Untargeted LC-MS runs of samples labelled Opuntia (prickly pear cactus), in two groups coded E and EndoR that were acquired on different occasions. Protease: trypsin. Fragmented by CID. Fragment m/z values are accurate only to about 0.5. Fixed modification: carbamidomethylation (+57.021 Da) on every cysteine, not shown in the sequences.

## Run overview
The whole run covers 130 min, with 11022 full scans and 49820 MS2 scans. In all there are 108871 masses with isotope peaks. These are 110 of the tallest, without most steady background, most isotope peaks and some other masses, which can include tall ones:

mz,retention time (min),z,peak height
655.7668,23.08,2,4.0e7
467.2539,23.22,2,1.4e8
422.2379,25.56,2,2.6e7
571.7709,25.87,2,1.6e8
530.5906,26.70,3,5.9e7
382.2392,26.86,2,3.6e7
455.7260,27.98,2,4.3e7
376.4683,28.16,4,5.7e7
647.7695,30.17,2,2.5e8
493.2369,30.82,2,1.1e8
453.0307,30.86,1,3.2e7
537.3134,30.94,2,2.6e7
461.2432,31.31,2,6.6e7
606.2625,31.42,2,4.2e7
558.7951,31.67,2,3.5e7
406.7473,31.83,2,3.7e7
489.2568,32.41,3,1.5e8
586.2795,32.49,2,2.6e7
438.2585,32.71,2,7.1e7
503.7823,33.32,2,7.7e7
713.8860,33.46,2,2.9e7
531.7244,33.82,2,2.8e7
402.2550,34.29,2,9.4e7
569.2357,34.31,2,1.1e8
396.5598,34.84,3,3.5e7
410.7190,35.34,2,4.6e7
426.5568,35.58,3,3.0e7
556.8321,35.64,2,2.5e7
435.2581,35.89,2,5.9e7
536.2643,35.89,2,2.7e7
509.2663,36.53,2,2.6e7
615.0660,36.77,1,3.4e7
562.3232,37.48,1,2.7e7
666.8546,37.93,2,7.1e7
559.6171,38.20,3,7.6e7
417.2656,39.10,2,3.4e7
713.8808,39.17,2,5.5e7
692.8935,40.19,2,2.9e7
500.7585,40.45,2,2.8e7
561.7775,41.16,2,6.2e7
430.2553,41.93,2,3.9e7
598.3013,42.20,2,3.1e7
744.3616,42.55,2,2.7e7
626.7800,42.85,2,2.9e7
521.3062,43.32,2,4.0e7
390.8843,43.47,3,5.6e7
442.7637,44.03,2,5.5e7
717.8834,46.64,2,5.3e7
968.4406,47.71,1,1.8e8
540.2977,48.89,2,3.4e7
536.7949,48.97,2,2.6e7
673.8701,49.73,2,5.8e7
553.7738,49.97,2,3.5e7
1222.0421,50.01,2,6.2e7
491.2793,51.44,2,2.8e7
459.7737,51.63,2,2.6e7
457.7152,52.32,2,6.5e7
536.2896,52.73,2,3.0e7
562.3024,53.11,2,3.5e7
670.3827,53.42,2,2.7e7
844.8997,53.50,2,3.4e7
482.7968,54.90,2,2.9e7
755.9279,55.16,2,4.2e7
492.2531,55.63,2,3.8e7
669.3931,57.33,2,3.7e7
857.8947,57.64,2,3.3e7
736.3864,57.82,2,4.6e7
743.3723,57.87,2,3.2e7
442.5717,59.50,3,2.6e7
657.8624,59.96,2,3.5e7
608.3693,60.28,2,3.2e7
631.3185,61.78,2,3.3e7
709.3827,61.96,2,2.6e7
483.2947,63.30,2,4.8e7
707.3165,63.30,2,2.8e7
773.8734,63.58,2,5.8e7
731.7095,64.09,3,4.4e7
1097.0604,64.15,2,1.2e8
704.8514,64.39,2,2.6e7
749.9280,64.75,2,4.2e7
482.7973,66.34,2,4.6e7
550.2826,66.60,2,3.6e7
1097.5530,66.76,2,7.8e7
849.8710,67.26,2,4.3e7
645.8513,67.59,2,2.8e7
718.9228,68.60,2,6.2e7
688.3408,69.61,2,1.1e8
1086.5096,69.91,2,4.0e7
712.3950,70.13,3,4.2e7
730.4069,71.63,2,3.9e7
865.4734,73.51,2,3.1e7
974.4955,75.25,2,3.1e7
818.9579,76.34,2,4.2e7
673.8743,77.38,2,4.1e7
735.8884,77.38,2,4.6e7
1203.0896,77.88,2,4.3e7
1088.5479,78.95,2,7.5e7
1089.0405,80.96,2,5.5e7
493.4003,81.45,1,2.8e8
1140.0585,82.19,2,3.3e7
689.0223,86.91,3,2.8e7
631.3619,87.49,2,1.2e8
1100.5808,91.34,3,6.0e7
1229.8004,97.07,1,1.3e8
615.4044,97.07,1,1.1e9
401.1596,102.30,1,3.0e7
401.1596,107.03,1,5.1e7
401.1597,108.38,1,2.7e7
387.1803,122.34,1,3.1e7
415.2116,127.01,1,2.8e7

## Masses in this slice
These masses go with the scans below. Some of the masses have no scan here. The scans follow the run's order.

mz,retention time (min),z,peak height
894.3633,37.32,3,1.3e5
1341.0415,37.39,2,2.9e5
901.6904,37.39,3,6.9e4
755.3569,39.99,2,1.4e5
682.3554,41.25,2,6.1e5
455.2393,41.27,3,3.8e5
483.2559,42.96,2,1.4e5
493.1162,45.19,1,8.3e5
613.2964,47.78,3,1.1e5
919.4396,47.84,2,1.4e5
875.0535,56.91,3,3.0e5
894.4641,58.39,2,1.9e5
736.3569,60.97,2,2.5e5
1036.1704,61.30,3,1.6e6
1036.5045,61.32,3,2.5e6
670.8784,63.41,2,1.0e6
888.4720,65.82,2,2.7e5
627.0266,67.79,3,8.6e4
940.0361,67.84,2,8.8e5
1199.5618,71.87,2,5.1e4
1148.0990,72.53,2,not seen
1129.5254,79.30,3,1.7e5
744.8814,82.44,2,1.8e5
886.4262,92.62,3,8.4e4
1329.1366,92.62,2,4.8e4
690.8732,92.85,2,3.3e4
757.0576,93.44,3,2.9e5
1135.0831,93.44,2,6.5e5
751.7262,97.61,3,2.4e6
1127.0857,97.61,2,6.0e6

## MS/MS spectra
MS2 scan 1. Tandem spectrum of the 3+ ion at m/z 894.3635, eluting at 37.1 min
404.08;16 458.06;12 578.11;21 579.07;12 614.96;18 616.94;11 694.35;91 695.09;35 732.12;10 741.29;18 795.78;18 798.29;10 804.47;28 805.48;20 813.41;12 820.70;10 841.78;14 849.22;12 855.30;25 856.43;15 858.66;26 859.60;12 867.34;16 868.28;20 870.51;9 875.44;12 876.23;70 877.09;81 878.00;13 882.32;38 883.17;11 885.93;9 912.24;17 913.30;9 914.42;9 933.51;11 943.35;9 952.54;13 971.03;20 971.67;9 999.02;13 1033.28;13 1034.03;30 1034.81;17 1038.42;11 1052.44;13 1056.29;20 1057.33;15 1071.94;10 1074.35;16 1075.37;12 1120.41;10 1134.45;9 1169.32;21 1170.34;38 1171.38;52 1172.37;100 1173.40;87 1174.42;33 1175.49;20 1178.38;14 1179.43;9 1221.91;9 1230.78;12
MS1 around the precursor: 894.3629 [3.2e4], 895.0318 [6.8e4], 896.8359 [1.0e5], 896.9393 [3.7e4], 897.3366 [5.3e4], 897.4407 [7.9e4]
Assigned peaks:
ion	m/z
y6	578.11
y7	741.29
y8	798.29
y17++ or b16-H2O++	804.47
b16++	813.41
b17++	841.78
y9	855.30
y9 M+1	856.43
b18-H2O++	876.23
y18++	885.93
y10	912.24
y10 M+1	913.30
y21++	971.67
b22++	1052.44
y12 or b11-H2O	1056.29
b11	1074.35
b11 M+1	1075.37
Shortlist:
#1 YGSDDTTGGGYGTTEYGSGGGYGSTEGK (probable, 90%)

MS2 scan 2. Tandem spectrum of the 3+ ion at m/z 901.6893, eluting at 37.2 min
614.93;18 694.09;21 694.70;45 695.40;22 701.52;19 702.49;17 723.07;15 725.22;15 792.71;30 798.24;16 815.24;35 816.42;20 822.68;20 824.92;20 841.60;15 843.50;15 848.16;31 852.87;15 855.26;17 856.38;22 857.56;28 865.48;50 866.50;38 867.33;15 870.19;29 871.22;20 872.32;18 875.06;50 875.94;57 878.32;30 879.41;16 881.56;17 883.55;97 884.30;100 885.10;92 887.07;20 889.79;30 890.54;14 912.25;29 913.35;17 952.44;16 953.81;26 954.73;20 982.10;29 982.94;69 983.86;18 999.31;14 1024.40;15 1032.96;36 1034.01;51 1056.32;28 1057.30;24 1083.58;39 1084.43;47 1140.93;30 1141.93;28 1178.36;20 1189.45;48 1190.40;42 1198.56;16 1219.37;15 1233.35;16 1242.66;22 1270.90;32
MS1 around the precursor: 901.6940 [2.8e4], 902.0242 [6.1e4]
Relative to scan 1, the neutral mass is about 21.98 Da heavier. Recurring here: that scan's y8, y9 and y10. Shifted by that mass, divided by the ion's charge: that scan's b17++ to 852.87.
Assigned peaks:
ion	m/z
y8	798.24
y17++	815.24
b17++	852.87
y9	855.26
y10	912.25
y10 M+1	913.35
y20++ or b20++	953.81
b21++	982.10
y11	999.31
y22++	1032.96
y12 or b11-H2O	1056.32
y23++	1083.58
y24++	1140.93
y25++	1198.56
y13	1219.37
y27++	1270.90
Shortlist:
#1 YGSDDTTGGGYGTTEYGSGGGYGSTEGK, carrying a sodium ion in place of a proton (+21.982 Da) at an undetermined site (probable, 90%)

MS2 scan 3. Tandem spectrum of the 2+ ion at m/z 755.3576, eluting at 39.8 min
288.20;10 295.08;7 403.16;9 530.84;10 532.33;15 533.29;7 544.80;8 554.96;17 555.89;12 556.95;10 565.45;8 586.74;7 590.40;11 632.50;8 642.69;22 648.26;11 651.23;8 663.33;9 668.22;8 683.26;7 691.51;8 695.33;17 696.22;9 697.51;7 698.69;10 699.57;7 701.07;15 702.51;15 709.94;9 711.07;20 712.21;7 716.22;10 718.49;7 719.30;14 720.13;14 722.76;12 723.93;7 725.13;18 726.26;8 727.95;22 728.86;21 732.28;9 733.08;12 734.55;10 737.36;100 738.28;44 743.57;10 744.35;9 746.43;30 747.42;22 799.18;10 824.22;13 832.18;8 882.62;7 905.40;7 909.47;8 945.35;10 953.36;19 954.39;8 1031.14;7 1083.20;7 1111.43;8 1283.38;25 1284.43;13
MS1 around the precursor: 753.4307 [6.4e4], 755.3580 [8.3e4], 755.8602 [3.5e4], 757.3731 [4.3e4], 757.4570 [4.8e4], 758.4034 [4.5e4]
Assigned peaks:
ion	m/z
y2	288.20
y3	403.16
y4	532.33
b6-H2O	668.22
y5	695.33
y5 M+1	696.22
y11++	698.69
parent-H2O++	746.43
y6	824.22
y7	953.36
y7 M+1	954.39
y10	1283.38
y10 M+1	1284.43
Shortlist:
#1 LISNEEEYEDIR (secure, 99%)

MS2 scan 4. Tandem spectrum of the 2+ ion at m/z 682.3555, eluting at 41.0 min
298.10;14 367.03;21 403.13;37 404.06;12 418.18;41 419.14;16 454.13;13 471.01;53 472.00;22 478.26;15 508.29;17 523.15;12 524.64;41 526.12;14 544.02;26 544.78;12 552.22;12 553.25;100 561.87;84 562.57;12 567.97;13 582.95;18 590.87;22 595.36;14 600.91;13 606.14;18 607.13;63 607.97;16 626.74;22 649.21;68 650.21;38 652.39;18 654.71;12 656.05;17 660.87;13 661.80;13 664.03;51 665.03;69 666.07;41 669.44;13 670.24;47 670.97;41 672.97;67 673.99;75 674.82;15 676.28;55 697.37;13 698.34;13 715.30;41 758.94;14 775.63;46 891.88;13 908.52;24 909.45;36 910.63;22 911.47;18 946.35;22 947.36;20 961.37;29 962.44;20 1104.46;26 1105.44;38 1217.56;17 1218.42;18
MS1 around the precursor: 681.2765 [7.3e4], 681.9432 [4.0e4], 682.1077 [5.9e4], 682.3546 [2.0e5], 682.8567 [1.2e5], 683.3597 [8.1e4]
Assigned peaks:
ion	m/z
b3	403.13
b3 M+1	404.06
y4	418.18
y4 M+1	419.14
b5	649.21
b5 M+1	650.21
parent-H2O++	672.97
y7	715.30
b8	946.35
y9	961.37
y9 M+1	962.44
b10	1104.46
b11	1217.56
Shortlist:
#1 RMDFVPAESAIK (probable, 90%)

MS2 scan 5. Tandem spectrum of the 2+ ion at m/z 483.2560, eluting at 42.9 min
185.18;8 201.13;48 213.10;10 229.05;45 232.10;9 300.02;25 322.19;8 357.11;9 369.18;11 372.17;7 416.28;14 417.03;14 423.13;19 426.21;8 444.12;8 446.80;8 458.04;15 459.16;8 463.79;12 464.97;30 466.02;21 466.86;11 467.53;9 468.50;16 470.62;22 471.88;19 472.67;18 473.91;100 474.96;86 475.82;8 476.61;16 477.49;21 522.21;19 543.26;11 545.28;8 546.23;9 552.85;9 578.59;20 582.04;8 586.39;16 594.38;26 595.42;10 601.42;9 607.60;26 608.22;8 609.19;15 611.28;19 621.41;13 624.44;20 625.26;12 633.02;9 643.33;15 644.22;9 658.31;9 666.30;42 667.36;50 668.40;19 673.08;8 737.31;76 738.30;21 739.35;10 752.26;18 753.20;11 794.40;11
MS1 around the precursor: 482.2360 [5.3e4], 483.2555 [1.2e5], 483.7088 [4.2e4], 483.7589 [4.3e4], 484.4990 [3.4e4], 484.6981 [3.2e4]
Assigned peaks:
ion	m/z
a2	201.13
b2	229.05
b3	300.02
y2	322.19
b4	357.11
y7++	369.18
y3	423.13
b5	444.12
parent-H2O++	473.91
y4	522.21
b6	543.26
y5	609.19
y6	666.30
y7	737.31
y7 M+1	738.30
Shortlist:
#1 DLAGSVTFR (secure, 99%)

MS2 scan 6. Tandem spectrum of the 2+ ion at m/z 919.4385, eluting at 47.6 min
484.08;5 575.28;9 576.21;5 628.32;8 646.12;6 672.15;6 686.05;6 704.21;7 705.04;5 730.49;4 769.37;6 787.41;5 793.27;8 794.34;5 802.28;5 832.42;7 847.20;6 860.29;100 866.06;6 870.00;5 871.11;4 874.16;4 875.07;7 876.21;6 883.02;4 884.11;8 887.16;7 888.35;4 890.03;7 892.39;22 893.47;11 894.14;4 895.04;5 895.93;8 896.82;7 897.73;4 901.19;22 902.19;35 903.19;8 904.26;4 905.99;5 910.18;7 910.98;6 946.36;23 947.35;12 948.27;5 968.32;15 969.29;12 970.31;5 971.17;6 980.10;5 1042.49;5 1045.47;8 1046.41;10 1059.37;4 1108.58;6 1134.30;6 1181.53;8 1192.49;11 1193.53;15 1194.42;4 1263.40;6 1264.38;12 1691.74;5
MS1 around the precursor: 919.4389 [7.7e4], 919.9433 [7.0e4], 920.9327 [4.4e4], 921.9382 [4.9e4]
Assigned peaks:
ion	m/z
y6 or b6	575.28
b7-H2O	628.32
b7	646.12
y7	704.21
b8	793.27
b8 M+1	794.34
y8	832.42
y17-H2O++	860.29
b9	892.39
b9 M+1	893.47
y9	946.36
y9 M+1	947.35
y10	1045.47
y11	1192.49
b17	1691.74
Shortlist:
#1 TAEAMAAFVNQEGGTNVK (secure, 99%)

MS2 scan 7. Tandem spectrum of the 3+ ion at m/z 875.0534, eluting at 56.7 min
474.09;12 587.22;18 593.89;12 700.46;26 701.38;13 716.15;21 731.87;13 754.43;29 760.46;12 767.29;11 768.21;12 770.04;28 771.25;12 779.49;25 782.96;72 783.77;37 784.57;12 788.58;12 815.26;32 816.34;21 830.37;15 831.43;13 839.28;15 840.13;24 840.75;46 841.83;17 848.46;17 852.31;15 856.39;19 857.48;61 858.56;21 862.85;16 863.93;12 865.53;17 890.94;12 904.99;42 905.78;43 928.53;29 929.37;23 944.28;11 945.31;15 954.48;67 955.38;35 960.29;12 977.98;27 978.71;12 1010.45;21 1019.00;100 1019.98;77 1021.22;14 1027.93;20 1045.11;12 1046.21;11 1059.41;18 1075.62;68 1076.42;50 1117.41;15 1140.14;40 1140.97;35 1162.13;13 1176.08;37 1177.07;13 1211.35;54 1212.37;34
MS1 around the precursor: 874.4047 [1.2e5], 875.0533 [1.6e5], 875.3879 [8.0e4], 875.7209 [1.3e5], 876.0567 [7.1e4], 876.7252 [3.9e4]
Assigned peaks:
ion	m/z
b5	474.09
b6	587.22
b7	716.15
y13++	754.43
y14++	782.96
b8 or b16++	815.26
y15++	840.75
y7-H2O	848.46
y16++	904.99
y17++	954.48
b10	1059.41
y19++	1075.62
y20++	1140.14
b21++	1162.13
y22++	1211.35
Shortlist:
#1 AMAAEIEVEDGPNDEGEMFMRPGK (probable, 90%)

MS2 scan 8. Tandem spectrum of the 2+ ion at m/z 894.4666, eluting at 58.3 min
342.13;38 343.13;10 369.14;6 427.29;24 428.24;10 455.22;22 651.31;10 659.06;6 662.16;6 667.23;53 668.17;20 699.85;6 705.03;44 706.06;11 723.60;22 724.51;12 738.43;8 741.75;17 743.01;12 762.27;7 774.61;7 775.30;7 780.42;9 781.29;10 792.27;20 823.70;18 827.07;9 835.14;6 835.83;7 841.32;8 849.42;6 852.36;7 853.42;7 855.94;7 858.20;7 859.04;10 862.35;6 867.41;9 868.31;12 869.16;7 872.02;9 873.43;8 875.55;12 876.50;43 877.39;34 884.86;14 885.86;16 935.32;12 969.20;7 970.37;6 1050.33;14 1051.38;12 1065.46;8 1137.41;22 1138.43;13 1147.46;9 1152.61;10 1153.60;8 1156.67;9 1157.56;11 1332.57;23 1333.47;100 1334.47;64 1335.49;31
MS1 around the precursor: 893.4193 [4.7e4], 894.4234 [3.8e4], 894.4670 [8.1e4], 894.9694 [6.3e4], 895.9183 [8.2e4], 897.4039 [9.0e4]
Assigned peaks:
ion	m/z
b3	342.13
b4	455.22
b6	651.31
y6	662.16
y12++	667.23
b7	738.43
y7	775.30
y14++	781.29
y8	935.32
y9	1050.33
y9 M+1	1051.38
y10	1137.41
y10 M+1	1138.43
y12	1333.47
y12 M+1	1334.47
Shortlist:
#1 LIDIPVSN(+0.98)CLNSNISK (secure, 99%)

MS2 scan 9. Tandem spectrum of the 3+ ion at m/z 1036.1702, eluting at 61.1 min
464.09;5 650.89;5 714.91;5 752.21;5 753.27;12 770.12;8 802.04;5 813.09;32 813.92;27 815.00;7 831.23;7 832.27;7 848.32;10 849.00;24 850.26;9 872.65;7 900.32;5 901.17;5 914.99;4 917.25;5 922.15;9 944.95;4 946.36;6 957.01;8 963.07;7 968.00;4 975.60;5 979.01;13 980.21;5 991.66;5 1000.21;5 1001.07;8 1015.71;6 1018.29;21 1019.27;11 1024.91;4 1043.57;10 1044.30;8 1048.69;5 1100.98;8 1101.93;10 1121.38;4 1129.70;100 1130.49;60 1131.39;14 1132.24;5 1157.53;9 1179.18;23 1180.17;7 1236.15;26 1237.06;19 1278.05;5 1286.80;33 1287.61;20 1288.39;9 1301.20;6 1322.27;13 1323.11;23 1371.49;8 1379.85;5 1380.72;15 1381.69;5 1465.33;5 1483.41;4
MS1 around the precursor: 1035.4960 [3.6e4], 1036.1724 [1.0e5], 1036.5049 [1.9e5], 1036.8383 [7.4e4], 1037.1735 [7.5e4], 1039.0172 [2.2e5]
Assigned peaks:
ion	m/z
b4	464.09
y11++	650.89
y14++	813.09
b8-NH3	832.27
y15++	848.32
y16++	922.15
b19++	968.00
y18++	979.01
y9 or y19++	1043.57
y20++	1100.98
y21++	1129.70
y22++	1179.18
y23++	1236.15
y24++	1286.80
y25++	1322.27
y26++	1379.85
Shortlist:
#1 YGQDATNVGDEGGFAPNIQENKEGLELLK (probable, 90%)

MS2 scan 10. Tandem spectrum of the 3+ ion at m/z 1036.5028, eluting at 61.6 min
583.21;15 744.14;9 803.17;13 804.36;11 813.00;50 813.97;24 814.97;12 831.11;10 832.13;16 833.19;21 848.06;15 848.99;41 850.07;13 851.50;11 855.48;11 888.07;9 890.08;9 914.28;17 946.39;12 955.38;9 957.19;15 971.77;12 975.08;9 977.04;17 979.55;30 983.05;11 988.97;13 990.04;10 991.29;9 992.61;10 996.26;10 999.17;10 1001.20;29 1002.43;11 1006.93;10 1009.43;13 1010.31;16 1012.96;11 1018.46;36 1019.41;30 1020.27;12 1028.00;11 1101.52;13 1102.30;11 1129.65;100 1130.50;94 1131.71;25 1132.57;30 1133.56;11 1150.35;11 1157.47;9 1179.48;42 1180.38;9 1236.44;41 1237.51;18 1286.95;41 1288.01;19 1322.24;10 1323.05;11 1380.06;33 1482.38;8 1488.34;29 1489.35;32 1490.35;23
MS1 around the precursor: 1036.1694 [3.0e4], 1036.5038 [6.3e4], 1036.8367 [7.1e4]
Assigned peaks:
ion	m/z
y14++	813.00
y20++	1101.52
y21++	1129.65
b11	1150.35
y22++	1179.48
y23++	1236.44
y24++	1286.95
y25++	1322.24
y26++	1380.06
Shortlist:
#1 YGQDATNVGDEGGFAPNIQENKEGLELLK with an M+1 precursor (outside chance, 35%)
#2 YGQDATNVGDEGGFAPN(+0.98)IQENKEGLELLK (outside chance, 15%)
#3 YGQDATNVGDEGGFAPNIQEN(+0.98)KEGLELLK (outside chance, 15%)
#4 YGQDATNVGDEGGFAPNIQ(+0.98)ENKEGLELLK (outside chance, 10%)

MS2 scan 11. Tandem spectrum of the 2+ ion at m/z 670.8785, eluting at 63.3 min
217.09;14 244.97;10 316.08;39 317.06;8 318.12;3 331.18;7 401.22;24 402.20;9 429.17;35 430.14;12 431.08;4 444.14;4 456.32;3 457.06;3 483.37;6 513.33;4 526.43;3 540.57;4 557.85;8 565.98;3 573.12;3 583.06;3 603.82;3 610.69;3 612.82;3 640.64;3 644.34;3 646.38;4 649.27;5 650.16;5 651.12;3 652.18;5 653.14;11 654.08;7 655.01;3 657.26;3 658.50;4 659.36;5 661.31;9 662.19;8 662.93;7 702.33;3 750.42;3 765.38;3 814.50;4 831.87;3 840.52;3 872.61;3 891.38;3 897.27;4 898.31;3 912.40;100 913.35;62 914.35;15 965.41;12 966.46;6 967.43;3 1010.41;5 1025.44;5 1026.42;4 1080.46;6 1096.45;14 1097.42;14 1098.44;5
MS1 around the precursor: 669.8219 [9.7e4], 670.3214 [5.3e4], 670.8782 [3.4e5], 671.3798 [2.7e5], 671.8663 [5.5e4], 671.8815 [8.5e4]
Assigned peaks:
ion	m/z
a2	217.09
b2	244.97
b3	316.08
y3	331.18
a4	401.22
b4	429.17
b4 M+1	430.14
y4	444.14
y5	573.12
y6	702.33
b7-H2O	750.42
y8	912.40
y8 M+1	913.35
b9	1010.41
y9	1025.44
y9 M+1	1026.42
y10	1096.45
Shortlist:
#1 MIAIPLEELPSK (secure, 99%)

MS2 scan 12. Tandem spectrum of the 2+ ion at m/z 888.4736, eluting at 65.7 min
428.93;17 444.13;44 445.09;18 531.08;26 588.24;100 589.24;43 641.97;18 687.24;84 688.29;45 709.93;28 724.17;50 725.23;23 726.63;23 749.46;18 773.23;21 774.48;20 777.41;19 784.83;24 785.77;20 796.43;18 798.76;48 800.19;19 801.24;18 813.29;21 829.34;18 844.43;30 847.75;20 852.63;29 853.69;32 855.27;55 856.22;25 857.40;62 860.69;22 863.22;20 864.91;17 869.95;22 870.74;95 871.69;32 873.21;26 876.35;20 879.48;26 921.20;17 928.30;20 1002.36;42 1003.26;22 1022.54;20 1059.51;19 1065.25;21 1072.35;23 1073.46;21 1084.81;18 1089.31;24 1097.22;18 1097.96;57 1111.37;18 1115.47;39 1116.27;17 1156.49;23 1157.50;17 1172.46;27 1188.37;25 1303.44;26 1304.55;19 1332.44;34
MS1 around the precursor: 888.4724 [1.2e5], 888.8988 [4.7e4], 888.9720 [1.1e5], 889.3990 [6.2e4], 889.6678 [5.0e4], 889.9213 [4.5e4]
Assigned peaks:
ion	m/z
y4	444.13
y5	531.08
y6	588.24
y6 M+1	589.24
y7	687.24
y7 M+1	688.29
y8	800.19
y9	857.40
parent-H2O++	879.48
y10	928.30
b10-NH3	1072.35
b10	1089.31
y12	1156.49
y12 M+1	1157.50
b11	1188.37
y13	1303.44
y13 M+1	1304.55
b13	1332.44
Shortlist:
#1 LDIMFNNAGIVGSPVTK (secure, 99%)

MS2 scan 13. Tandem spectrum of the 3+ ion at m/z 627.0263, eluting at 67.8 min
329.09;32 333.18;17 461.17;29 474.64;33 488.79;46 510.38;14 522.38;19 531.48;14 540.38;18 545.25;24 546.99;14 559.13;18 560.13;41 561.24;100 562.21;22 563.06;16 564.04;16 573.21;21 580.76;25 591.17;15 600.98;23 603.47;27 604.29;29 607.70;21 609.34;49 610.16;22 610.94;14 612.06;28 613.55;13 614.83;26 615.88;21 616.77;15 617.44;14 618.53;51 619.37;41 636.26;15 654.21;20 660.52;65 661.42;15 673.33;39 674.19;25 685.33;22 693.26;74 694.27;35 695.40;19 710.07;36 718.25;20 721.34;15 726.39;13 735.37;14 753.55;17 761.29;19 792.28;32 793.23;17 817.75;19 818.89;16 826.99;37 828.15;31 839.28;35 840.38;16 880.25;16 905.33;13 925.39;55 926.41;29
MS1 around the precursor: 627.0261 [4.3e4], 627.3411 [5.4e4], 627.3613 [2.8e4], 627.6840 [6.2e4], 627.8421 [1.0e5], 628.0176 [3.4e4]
Assigned peaks:
ion	m/z
y3	333.18
y4	461.17
b5	510.38
y5	560.13
b12++	660.52
y6	673.33
y12++	685.33
b13++	710.07
b7-H2O	735.37
y15++	826.99
Shortlist:
#1 IIVAIENPQDIIVQSAR (probable, 90%)

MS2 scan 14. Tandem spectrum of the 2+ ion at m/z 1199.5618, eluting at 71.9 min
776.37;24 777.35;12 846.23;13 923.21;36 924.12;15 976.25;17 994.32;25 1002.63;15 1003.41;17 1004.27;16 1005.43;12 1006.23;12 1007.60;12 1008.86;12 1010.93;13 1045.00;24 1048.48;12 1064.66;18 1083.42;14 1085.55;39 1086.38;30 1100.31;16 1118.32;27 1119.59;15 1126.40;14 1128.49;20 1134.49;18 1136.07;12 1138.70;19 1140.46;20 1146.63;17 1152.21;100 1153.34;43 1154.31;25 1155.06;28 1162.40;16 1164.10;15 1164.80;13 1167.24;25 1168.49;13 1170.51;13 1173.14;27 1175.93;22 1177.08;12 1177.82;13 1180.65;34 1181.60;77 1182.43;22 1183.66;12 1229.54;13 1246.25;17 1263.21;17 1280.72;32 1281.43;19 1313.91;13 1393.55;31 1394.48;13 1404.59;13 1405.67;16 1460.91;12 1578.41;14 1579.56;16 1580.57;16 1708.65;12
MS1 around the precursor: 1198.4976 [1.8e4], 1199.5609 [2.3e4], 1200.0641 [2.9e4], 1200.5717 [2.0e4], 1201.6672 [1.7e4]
Assigned peaks:
ion	m/z
y7	776.37
y7 M+1	777.35
y8	923.21
y8 M+1	924.12
y9	994.32
b10-H2O	1100.31
b10	1118.32
y11	1152.21
y11 M+1	1153.34
b11	1246.25
y12	1280.72
y13	1393.55
y13 M+1	1394.48
b13	1404.59
y14	1579.56
y14 M+1	1580.57
y15	1708.65
Shortlist:
#1 STDASLDEWLQGTAFTQSQANK (probable, 90%)

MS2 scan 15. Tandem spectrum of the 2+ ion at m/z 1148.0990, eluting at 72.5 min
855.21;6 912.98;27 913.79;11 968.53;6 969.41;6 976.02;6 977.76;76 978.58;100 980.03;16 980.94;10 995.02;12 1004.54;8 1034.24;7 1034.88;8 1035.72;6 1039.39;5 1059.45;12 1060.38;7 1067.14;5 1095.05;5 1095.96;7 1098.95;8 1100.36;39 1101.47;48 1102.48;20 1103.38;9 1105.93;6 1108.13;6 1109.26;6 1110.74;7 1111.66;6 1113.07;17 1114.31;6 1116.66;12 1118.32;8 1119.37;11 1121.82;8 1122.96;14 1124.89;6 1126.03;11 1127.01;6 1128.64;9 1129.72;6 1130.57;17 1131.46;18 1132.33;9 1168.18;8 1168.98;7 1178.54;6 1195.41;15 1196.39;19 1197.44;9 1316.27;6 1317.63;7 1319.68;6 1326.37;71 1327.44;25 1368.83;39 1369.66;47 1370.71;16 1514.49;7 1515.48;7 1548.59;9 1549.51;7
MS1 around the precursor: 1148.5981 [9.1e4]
Assigned peaks:
ion	m/z
y19++	977.76
y10	1100.36
b12	1195.41
Shortlist:
#1 EVLPPVLGSSSEPPPLFDGTTR (uncertain, 60%)

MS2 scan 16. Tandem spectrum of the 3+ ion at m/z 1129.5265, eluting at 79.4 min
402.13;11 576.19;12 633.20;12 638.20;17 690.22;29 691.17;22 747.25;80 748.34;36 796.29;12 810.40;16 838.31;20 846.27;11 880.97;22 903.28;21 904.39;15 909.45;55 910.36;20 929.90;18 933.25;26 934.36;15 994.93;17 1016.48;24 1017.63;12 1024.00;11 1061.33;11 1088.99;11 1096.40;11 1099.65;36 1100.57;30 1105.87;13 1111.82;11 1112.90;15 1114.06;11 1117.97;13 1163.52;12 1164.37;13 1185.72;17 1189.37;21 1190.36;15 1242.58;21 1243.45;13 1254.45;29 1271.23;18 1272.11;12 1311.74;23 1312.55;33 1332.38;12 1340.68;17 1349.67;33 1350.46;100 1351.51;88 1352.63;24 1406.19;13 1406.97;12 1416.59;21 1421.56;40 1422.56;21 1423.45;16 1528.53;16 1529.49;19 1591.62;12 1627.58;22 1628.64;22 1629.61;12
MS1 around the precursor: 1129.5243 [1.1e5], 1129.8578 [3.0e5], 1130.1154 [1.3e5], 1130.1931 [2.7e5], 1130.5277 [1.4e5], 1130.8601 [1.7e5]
Assigned peaks:
ion	m/z
y4	402.13
y6	576.19
y7	633.20
y8	690.22
y9	747.25
y9 M+1	748.34
y10	846.27
b8	903.28
b8 M+1	904.39
y19++	929.90
y11	933.25
y11 M+1	934.36
y20++	994.93
y12	1061.33
y22++	1099.65
b21++	1163.52
b11	1189.37
b11 M+1	1190.36
y25++	1242.58
b23++	1271.23
y27++	1349.67
y28++ or b27++	1406.19
b14	1528.53
b14 M+1	1529.49
b15	1627.58
b15 M+1	1628.64
Shortlist:
#1 TDEMVLDVDGNPLEVGSEYYVQSVGGGSSSPAK (probable, 90%)

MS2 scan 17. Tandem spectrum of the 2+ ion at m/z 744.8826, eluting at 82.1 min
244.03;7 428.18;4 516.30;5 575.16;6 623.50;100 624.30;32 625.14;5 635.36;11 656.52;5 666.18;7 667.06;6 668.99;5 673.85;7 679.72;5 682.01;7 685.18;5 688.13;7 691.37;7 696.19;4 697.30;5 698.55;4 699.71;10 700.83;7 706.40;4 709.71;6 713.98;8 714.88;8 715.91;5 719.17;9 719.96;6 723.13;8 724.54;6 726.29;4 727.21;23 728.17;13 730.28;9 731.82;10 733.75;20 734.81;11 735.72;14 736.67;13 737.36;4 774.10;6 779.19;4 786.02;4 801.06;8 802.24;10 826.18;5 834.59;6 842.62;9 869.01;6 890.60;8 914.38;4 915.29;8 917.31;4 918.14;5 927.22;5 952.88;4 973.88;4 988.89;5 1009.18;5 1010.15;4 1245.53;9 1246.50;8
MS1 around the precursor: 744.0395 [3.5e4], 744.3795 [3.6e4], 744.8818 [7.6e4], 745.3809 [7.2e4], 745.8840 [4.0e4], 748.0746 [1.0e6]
Assigned peaks:
ion	m/z
b2	244.03
b4	428.18
b5	575.16
y11++	623.50
b6	688.13
y6-H2O	696.19
y6-NH3	697.30
y6	713.98
parent-H2O++	735.72
y7	801.06
y8	914.38
y11	1245.53
y11 M+1	1246.50
Shortlist:
#1 GWPSFLSAYFVSK (probable, 90%)

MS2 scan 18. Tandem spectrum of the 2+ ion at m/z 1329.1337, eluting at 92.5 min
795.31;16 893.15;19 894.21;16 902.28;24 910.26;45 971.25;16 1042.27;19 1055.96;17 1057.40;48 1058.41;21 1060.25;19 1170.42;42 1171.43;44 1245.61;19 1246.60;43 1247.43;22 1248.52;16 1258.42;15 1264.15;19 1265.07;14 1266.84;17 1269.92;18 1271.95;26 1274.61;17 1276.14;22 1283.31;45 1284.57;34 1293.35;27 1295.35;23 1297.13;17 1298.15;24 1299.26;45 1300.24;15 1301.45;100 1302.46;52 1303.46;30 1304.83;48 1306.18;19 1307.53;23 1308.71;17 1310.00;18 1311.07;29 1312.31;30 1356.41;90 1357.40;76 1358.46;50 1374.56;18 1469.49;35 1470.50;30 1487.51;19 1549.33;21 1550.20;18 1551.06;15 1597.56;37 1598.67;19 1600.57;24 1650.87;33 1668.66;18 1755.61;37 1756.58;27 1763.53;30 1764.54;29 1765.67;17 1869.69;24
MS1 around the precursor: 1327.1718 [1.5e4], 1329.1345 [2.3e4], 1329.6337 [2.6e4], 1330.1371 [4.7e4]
Assigned peaks:
ion	m/z
y6	795.31
y7-NH3	893.15
b8	902.28
y7	910.26
b9-H2O	971.25
b10-H2O	1042.27
y8	1057.40
y8 M+1	1058.41
b10	1060.25
y9	1170.42
y10	1299.26
y10 M+1	1300.24
b12	1301.45
b12 M+1	1302.46
y11	1356.41
y11 M+1	1357.40
y12	1469.49
y12 M+1	1470.50
b14	1487.51
y13	1597.56
y13 M+1	1598.67
b15	1600.57
y14	1668.66
y15	1755.61
y15 M+1	1756.58
Shortlist:
#1 DLESSEQLSAQIGELFDESQIYR (secure, 99%)

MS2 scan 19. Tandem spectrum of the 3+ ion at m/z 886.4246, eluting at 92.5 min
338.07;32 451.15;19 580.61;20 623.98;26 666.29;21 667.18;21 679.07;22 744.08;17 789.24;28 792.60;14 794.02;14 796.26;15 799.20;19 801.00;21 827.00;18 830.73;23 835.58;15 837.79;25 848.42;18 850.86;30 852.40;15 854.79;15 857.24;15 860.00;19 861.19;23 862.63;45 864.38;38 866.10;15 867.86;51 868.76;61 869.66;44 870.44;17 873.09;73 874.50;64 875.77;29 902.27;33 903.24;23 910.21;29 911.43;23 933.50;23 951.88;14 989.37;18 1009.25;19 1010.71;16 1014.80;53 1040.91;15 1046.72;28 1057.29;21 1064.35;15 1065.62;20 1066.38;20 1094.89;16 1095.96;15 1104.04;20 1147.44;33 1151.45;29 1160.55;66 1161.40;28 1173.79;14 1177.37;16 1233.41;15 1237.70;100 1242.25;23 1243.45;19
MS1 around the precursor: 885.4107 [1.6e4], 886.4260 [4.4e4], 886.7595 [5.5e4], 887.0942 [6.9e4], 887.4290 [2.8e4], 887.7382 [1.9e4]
The same neutral mass as scan 18, in a different charge state and at about the same time. Recurring here: scan 18's b8, y7 and y8.
Assigned peaks:
ion	m/z
y2	338.07
y3	451.15
y5	666.29
y11++	679.07
b7	789.24
y13++	799.20
b15++	801.00
b16++	874.50
b8	902.27
b8 M+1	903.24
y7	910.21
b9	989.37
y8	1057.29
b20++	1104.04
b21++	1160.55
b22++	1242.25
Shortlist:
#1 DLESSEQLSAQIGELFDESQIYR (probable, 90%)

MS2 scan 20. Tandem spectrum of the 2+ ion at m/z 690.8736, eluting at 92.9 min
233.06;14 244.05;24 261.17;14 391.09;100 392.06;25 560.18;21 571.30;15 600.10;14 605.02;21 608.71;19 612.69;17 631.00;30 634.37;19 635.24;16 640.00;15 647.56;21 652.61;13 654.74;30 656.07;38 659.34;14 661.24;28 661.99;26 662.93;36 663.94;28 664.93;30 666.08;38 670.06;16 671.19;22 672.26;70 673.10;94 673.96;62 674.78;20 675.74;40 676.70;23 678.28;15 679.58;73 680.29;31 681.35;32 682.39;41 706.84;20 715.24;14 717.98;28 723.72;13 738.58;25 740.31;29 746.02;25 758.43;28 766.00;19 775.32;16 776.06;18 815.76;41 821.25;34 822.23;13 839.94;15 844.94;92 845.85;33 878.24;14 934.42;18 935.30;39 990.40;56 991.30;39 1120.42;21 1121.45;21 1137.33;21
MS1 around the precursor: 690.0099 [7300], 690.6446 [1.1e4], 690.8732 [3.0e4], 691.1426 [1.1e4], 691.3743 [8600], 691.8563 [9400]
Assigned peaks:
ion	m/z
a2	233.06
y2	244.05
b2	261.17
y3	391.09
y3 M+1	392.06
b5	560.18
y10++	634.37
y6	821.25
y6 M+1	822.23
y7	934.42
b8	990.40
b8 M+1	991.30
y9	1120.42
b9	1137.33
Shortlist:
#1 LFADLWMLFPK (secure, 99%)

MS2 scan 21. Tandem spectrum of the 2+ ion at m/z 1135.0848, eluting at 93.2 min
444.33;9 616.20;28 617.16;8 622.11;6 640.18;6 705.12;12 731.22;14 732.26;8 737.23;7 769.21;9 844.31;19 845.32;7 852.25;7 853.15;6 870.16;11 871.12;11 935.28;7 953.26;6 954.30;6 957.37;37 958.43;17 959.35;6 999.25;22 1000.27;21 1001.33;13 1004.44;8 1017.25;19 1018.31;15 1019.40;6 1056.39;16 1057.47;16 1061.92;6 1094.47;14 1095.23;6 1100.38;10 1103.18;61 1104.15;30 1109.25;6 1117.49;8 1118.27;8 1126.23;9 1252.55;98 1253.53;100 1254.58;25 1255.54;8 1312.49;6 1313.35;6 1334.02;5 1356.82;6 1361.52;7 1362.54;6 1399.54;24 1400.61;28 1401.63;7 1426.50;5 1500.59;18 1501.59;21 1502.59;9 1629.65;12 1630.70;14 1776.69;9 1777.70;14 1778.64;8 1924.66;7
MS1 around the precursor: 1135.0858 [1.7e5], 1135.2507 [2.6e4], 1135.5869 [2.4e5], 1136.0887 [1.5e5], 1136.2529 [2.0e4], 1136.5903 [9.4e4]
Assigned peaks:
ion	m/z
y4	444.33
y6	616.20
y6 M+1	617.16
b5-H2O	622.11
b5	640.18
y7	731.22
y7 M+1	732.26
b6	769.21
y8	844.31
y8 M+1	845.32
b7-H2O	852.25
b7	870.16
y17-H2O++	953.26
y9	957.37
y9 M+1	958.43
b8-H2O	999.25
b8	1017.25
b8 M+1	1018.31
y10	1056.39
y19++	1061.92
parent-H2O++	1126.23
y12	1252.55
b11	1312.49
y13	1399.54
y14	1500.59
y14 M+1	1501.59
y15	1629.65
y15 M+1	1630.70
y16	1776.69
Shortlist:
#1 M(+15.99)PTFFETFPVVLIDGDGIVR (secure, 99%)

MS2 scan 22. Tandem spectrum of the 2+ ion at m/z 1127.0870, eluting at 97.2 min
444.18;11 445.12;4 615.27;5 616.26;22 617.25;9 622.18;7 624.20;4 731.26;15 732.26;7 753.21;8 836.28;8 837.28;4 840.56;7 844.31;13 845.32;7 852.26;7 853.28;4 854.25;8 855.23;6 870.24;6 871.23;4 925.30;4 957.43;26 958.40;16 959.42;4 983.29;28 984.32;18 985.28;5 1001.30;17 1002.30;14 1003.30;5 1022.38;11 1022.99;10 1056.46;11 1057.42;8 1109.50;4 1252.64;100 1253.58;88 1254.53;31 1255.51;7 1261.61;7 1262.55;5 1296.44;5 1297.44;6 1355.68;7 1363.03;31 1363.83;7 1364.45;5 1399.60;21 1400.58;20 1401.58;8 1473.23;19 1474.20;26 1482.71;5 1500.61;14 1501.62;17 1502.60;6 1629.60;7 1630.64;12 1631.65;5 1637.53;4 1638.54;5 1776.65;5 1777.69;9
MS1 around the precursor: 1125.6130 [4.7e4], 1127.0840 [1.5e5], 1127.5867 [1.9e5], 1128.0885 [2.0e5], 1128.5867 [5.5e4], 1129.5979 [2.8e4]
Compared with scan 21, this peptide measures about 16.00 Da lighter. The peaks in common include that scan's y6, y7, y8, y9, y10, y12, y13 and y14. Shifted by that mass: scan 21's b5 to 624.20, b6 to 753.21, b7 to 854.25, b8 to 1001.30, b11 to 1296.44.
Assigned peaks:
ion	m/z
y4	444.18
y4 M+1	445.12
y6	616.26
y6 M+1	617.25
b5	624.20
y7	731.26
y7 M+1	732.26
b6	753.21
b7-H2O	836.28
b7-H2O M+1	837.28
y8	844.31
y8 M+1	845.32
b7	854.25
y9	957.43
y9 M+1	958.40
b8-H2O	983.29
b8-H2O M+1	984.32
b8	1001.30
b8 M+1	1002.30
y10	1056.46
y10 M+1	1057.42
y12	1252.64
y12 M+1	1253.58
b11	1296.44
y13	1399.60
y13 M+1	1400.58
y14-H2O	1482.71
y14	1500.61
Shortlist:
#1 MPTFFETFPVVLIDGDGIVR (secure, 99%)

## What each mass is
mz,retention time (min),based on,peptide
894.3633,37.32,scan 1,YGSDDTTGGGYGTTEYGSGGGYGSTEGK
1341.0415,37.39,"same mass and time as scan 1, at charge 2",YGSDDTTGGGYGTTEYGSGGGYGSTEGK
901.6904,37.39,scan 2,"YGSDDTTGGGYGTTEYGSGGGYGSTEGK plus a sodium ion in place of a proton (+21.982 Da), site not determined"
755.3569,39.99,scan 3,LISNEEEYEDIR
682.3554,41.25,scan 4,RMDFVPAESAIK
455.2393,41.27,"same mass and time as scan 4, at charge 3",RMDFVPAESAIK
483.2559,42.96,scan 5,DLAGSVTFR
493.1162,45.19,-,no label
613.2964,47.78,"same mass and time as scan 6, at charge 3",TAEAMAAFVNQEGGTNVK
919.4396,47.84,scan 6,TAEAMAAFVNQEGGTNVK
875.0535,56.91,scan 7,AMAAEIEVEDGPNDEGEMFMRPGK
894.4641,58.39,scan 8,LIDIPVSN(+0.98)CLNSNISK
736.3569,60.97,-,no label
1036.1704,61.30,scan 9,YGQDATNVGDEGGFAPNIQENKEGLELLK
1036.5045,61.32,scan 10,YGQDATNVGDEGGFAPNIQENKEGLELLK with an M+1 precursor (only a guess)
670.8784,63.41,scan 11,MIAIPLEELPSK
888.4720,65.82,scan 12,LDIMFNNAGIVGSPVTK
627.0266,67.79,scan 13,IIVAIENPQDIIVQSAR
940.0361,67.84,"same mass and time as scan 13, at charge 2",IIVAIENPQDIIVQSAR
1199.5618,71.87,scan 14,STDASLDEWLQGTAFTQSQANK
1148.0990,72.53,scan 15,EVLPPVLGSSSEPPPLFDGTTR (uncertain)
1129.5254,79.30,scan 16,TDEMVLDVDGNPLEVGSEYYVQSVGGGSSSPAK
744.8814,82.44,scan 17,GWPSFLSAYFVSK
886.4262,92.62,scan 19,DLESSEQLSAQIGELFDESQIYR
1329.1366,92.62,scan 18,DLESSEQLSAQIGELFDESQIYR
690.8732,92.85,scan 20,LFADLWMLFPK
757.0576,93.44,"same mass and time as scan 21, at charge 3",M(+15.99)PTFFETFPVVLIDGDGIVR
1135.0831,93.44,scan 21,M(+15.99)PTFFETFPVVLIDGDGIVR
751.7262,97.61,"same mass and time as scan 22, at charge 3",MPTFFETFPVVLIDGDGIVR
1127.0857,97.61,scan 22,MPTFFETFPVVLIDGDGIVR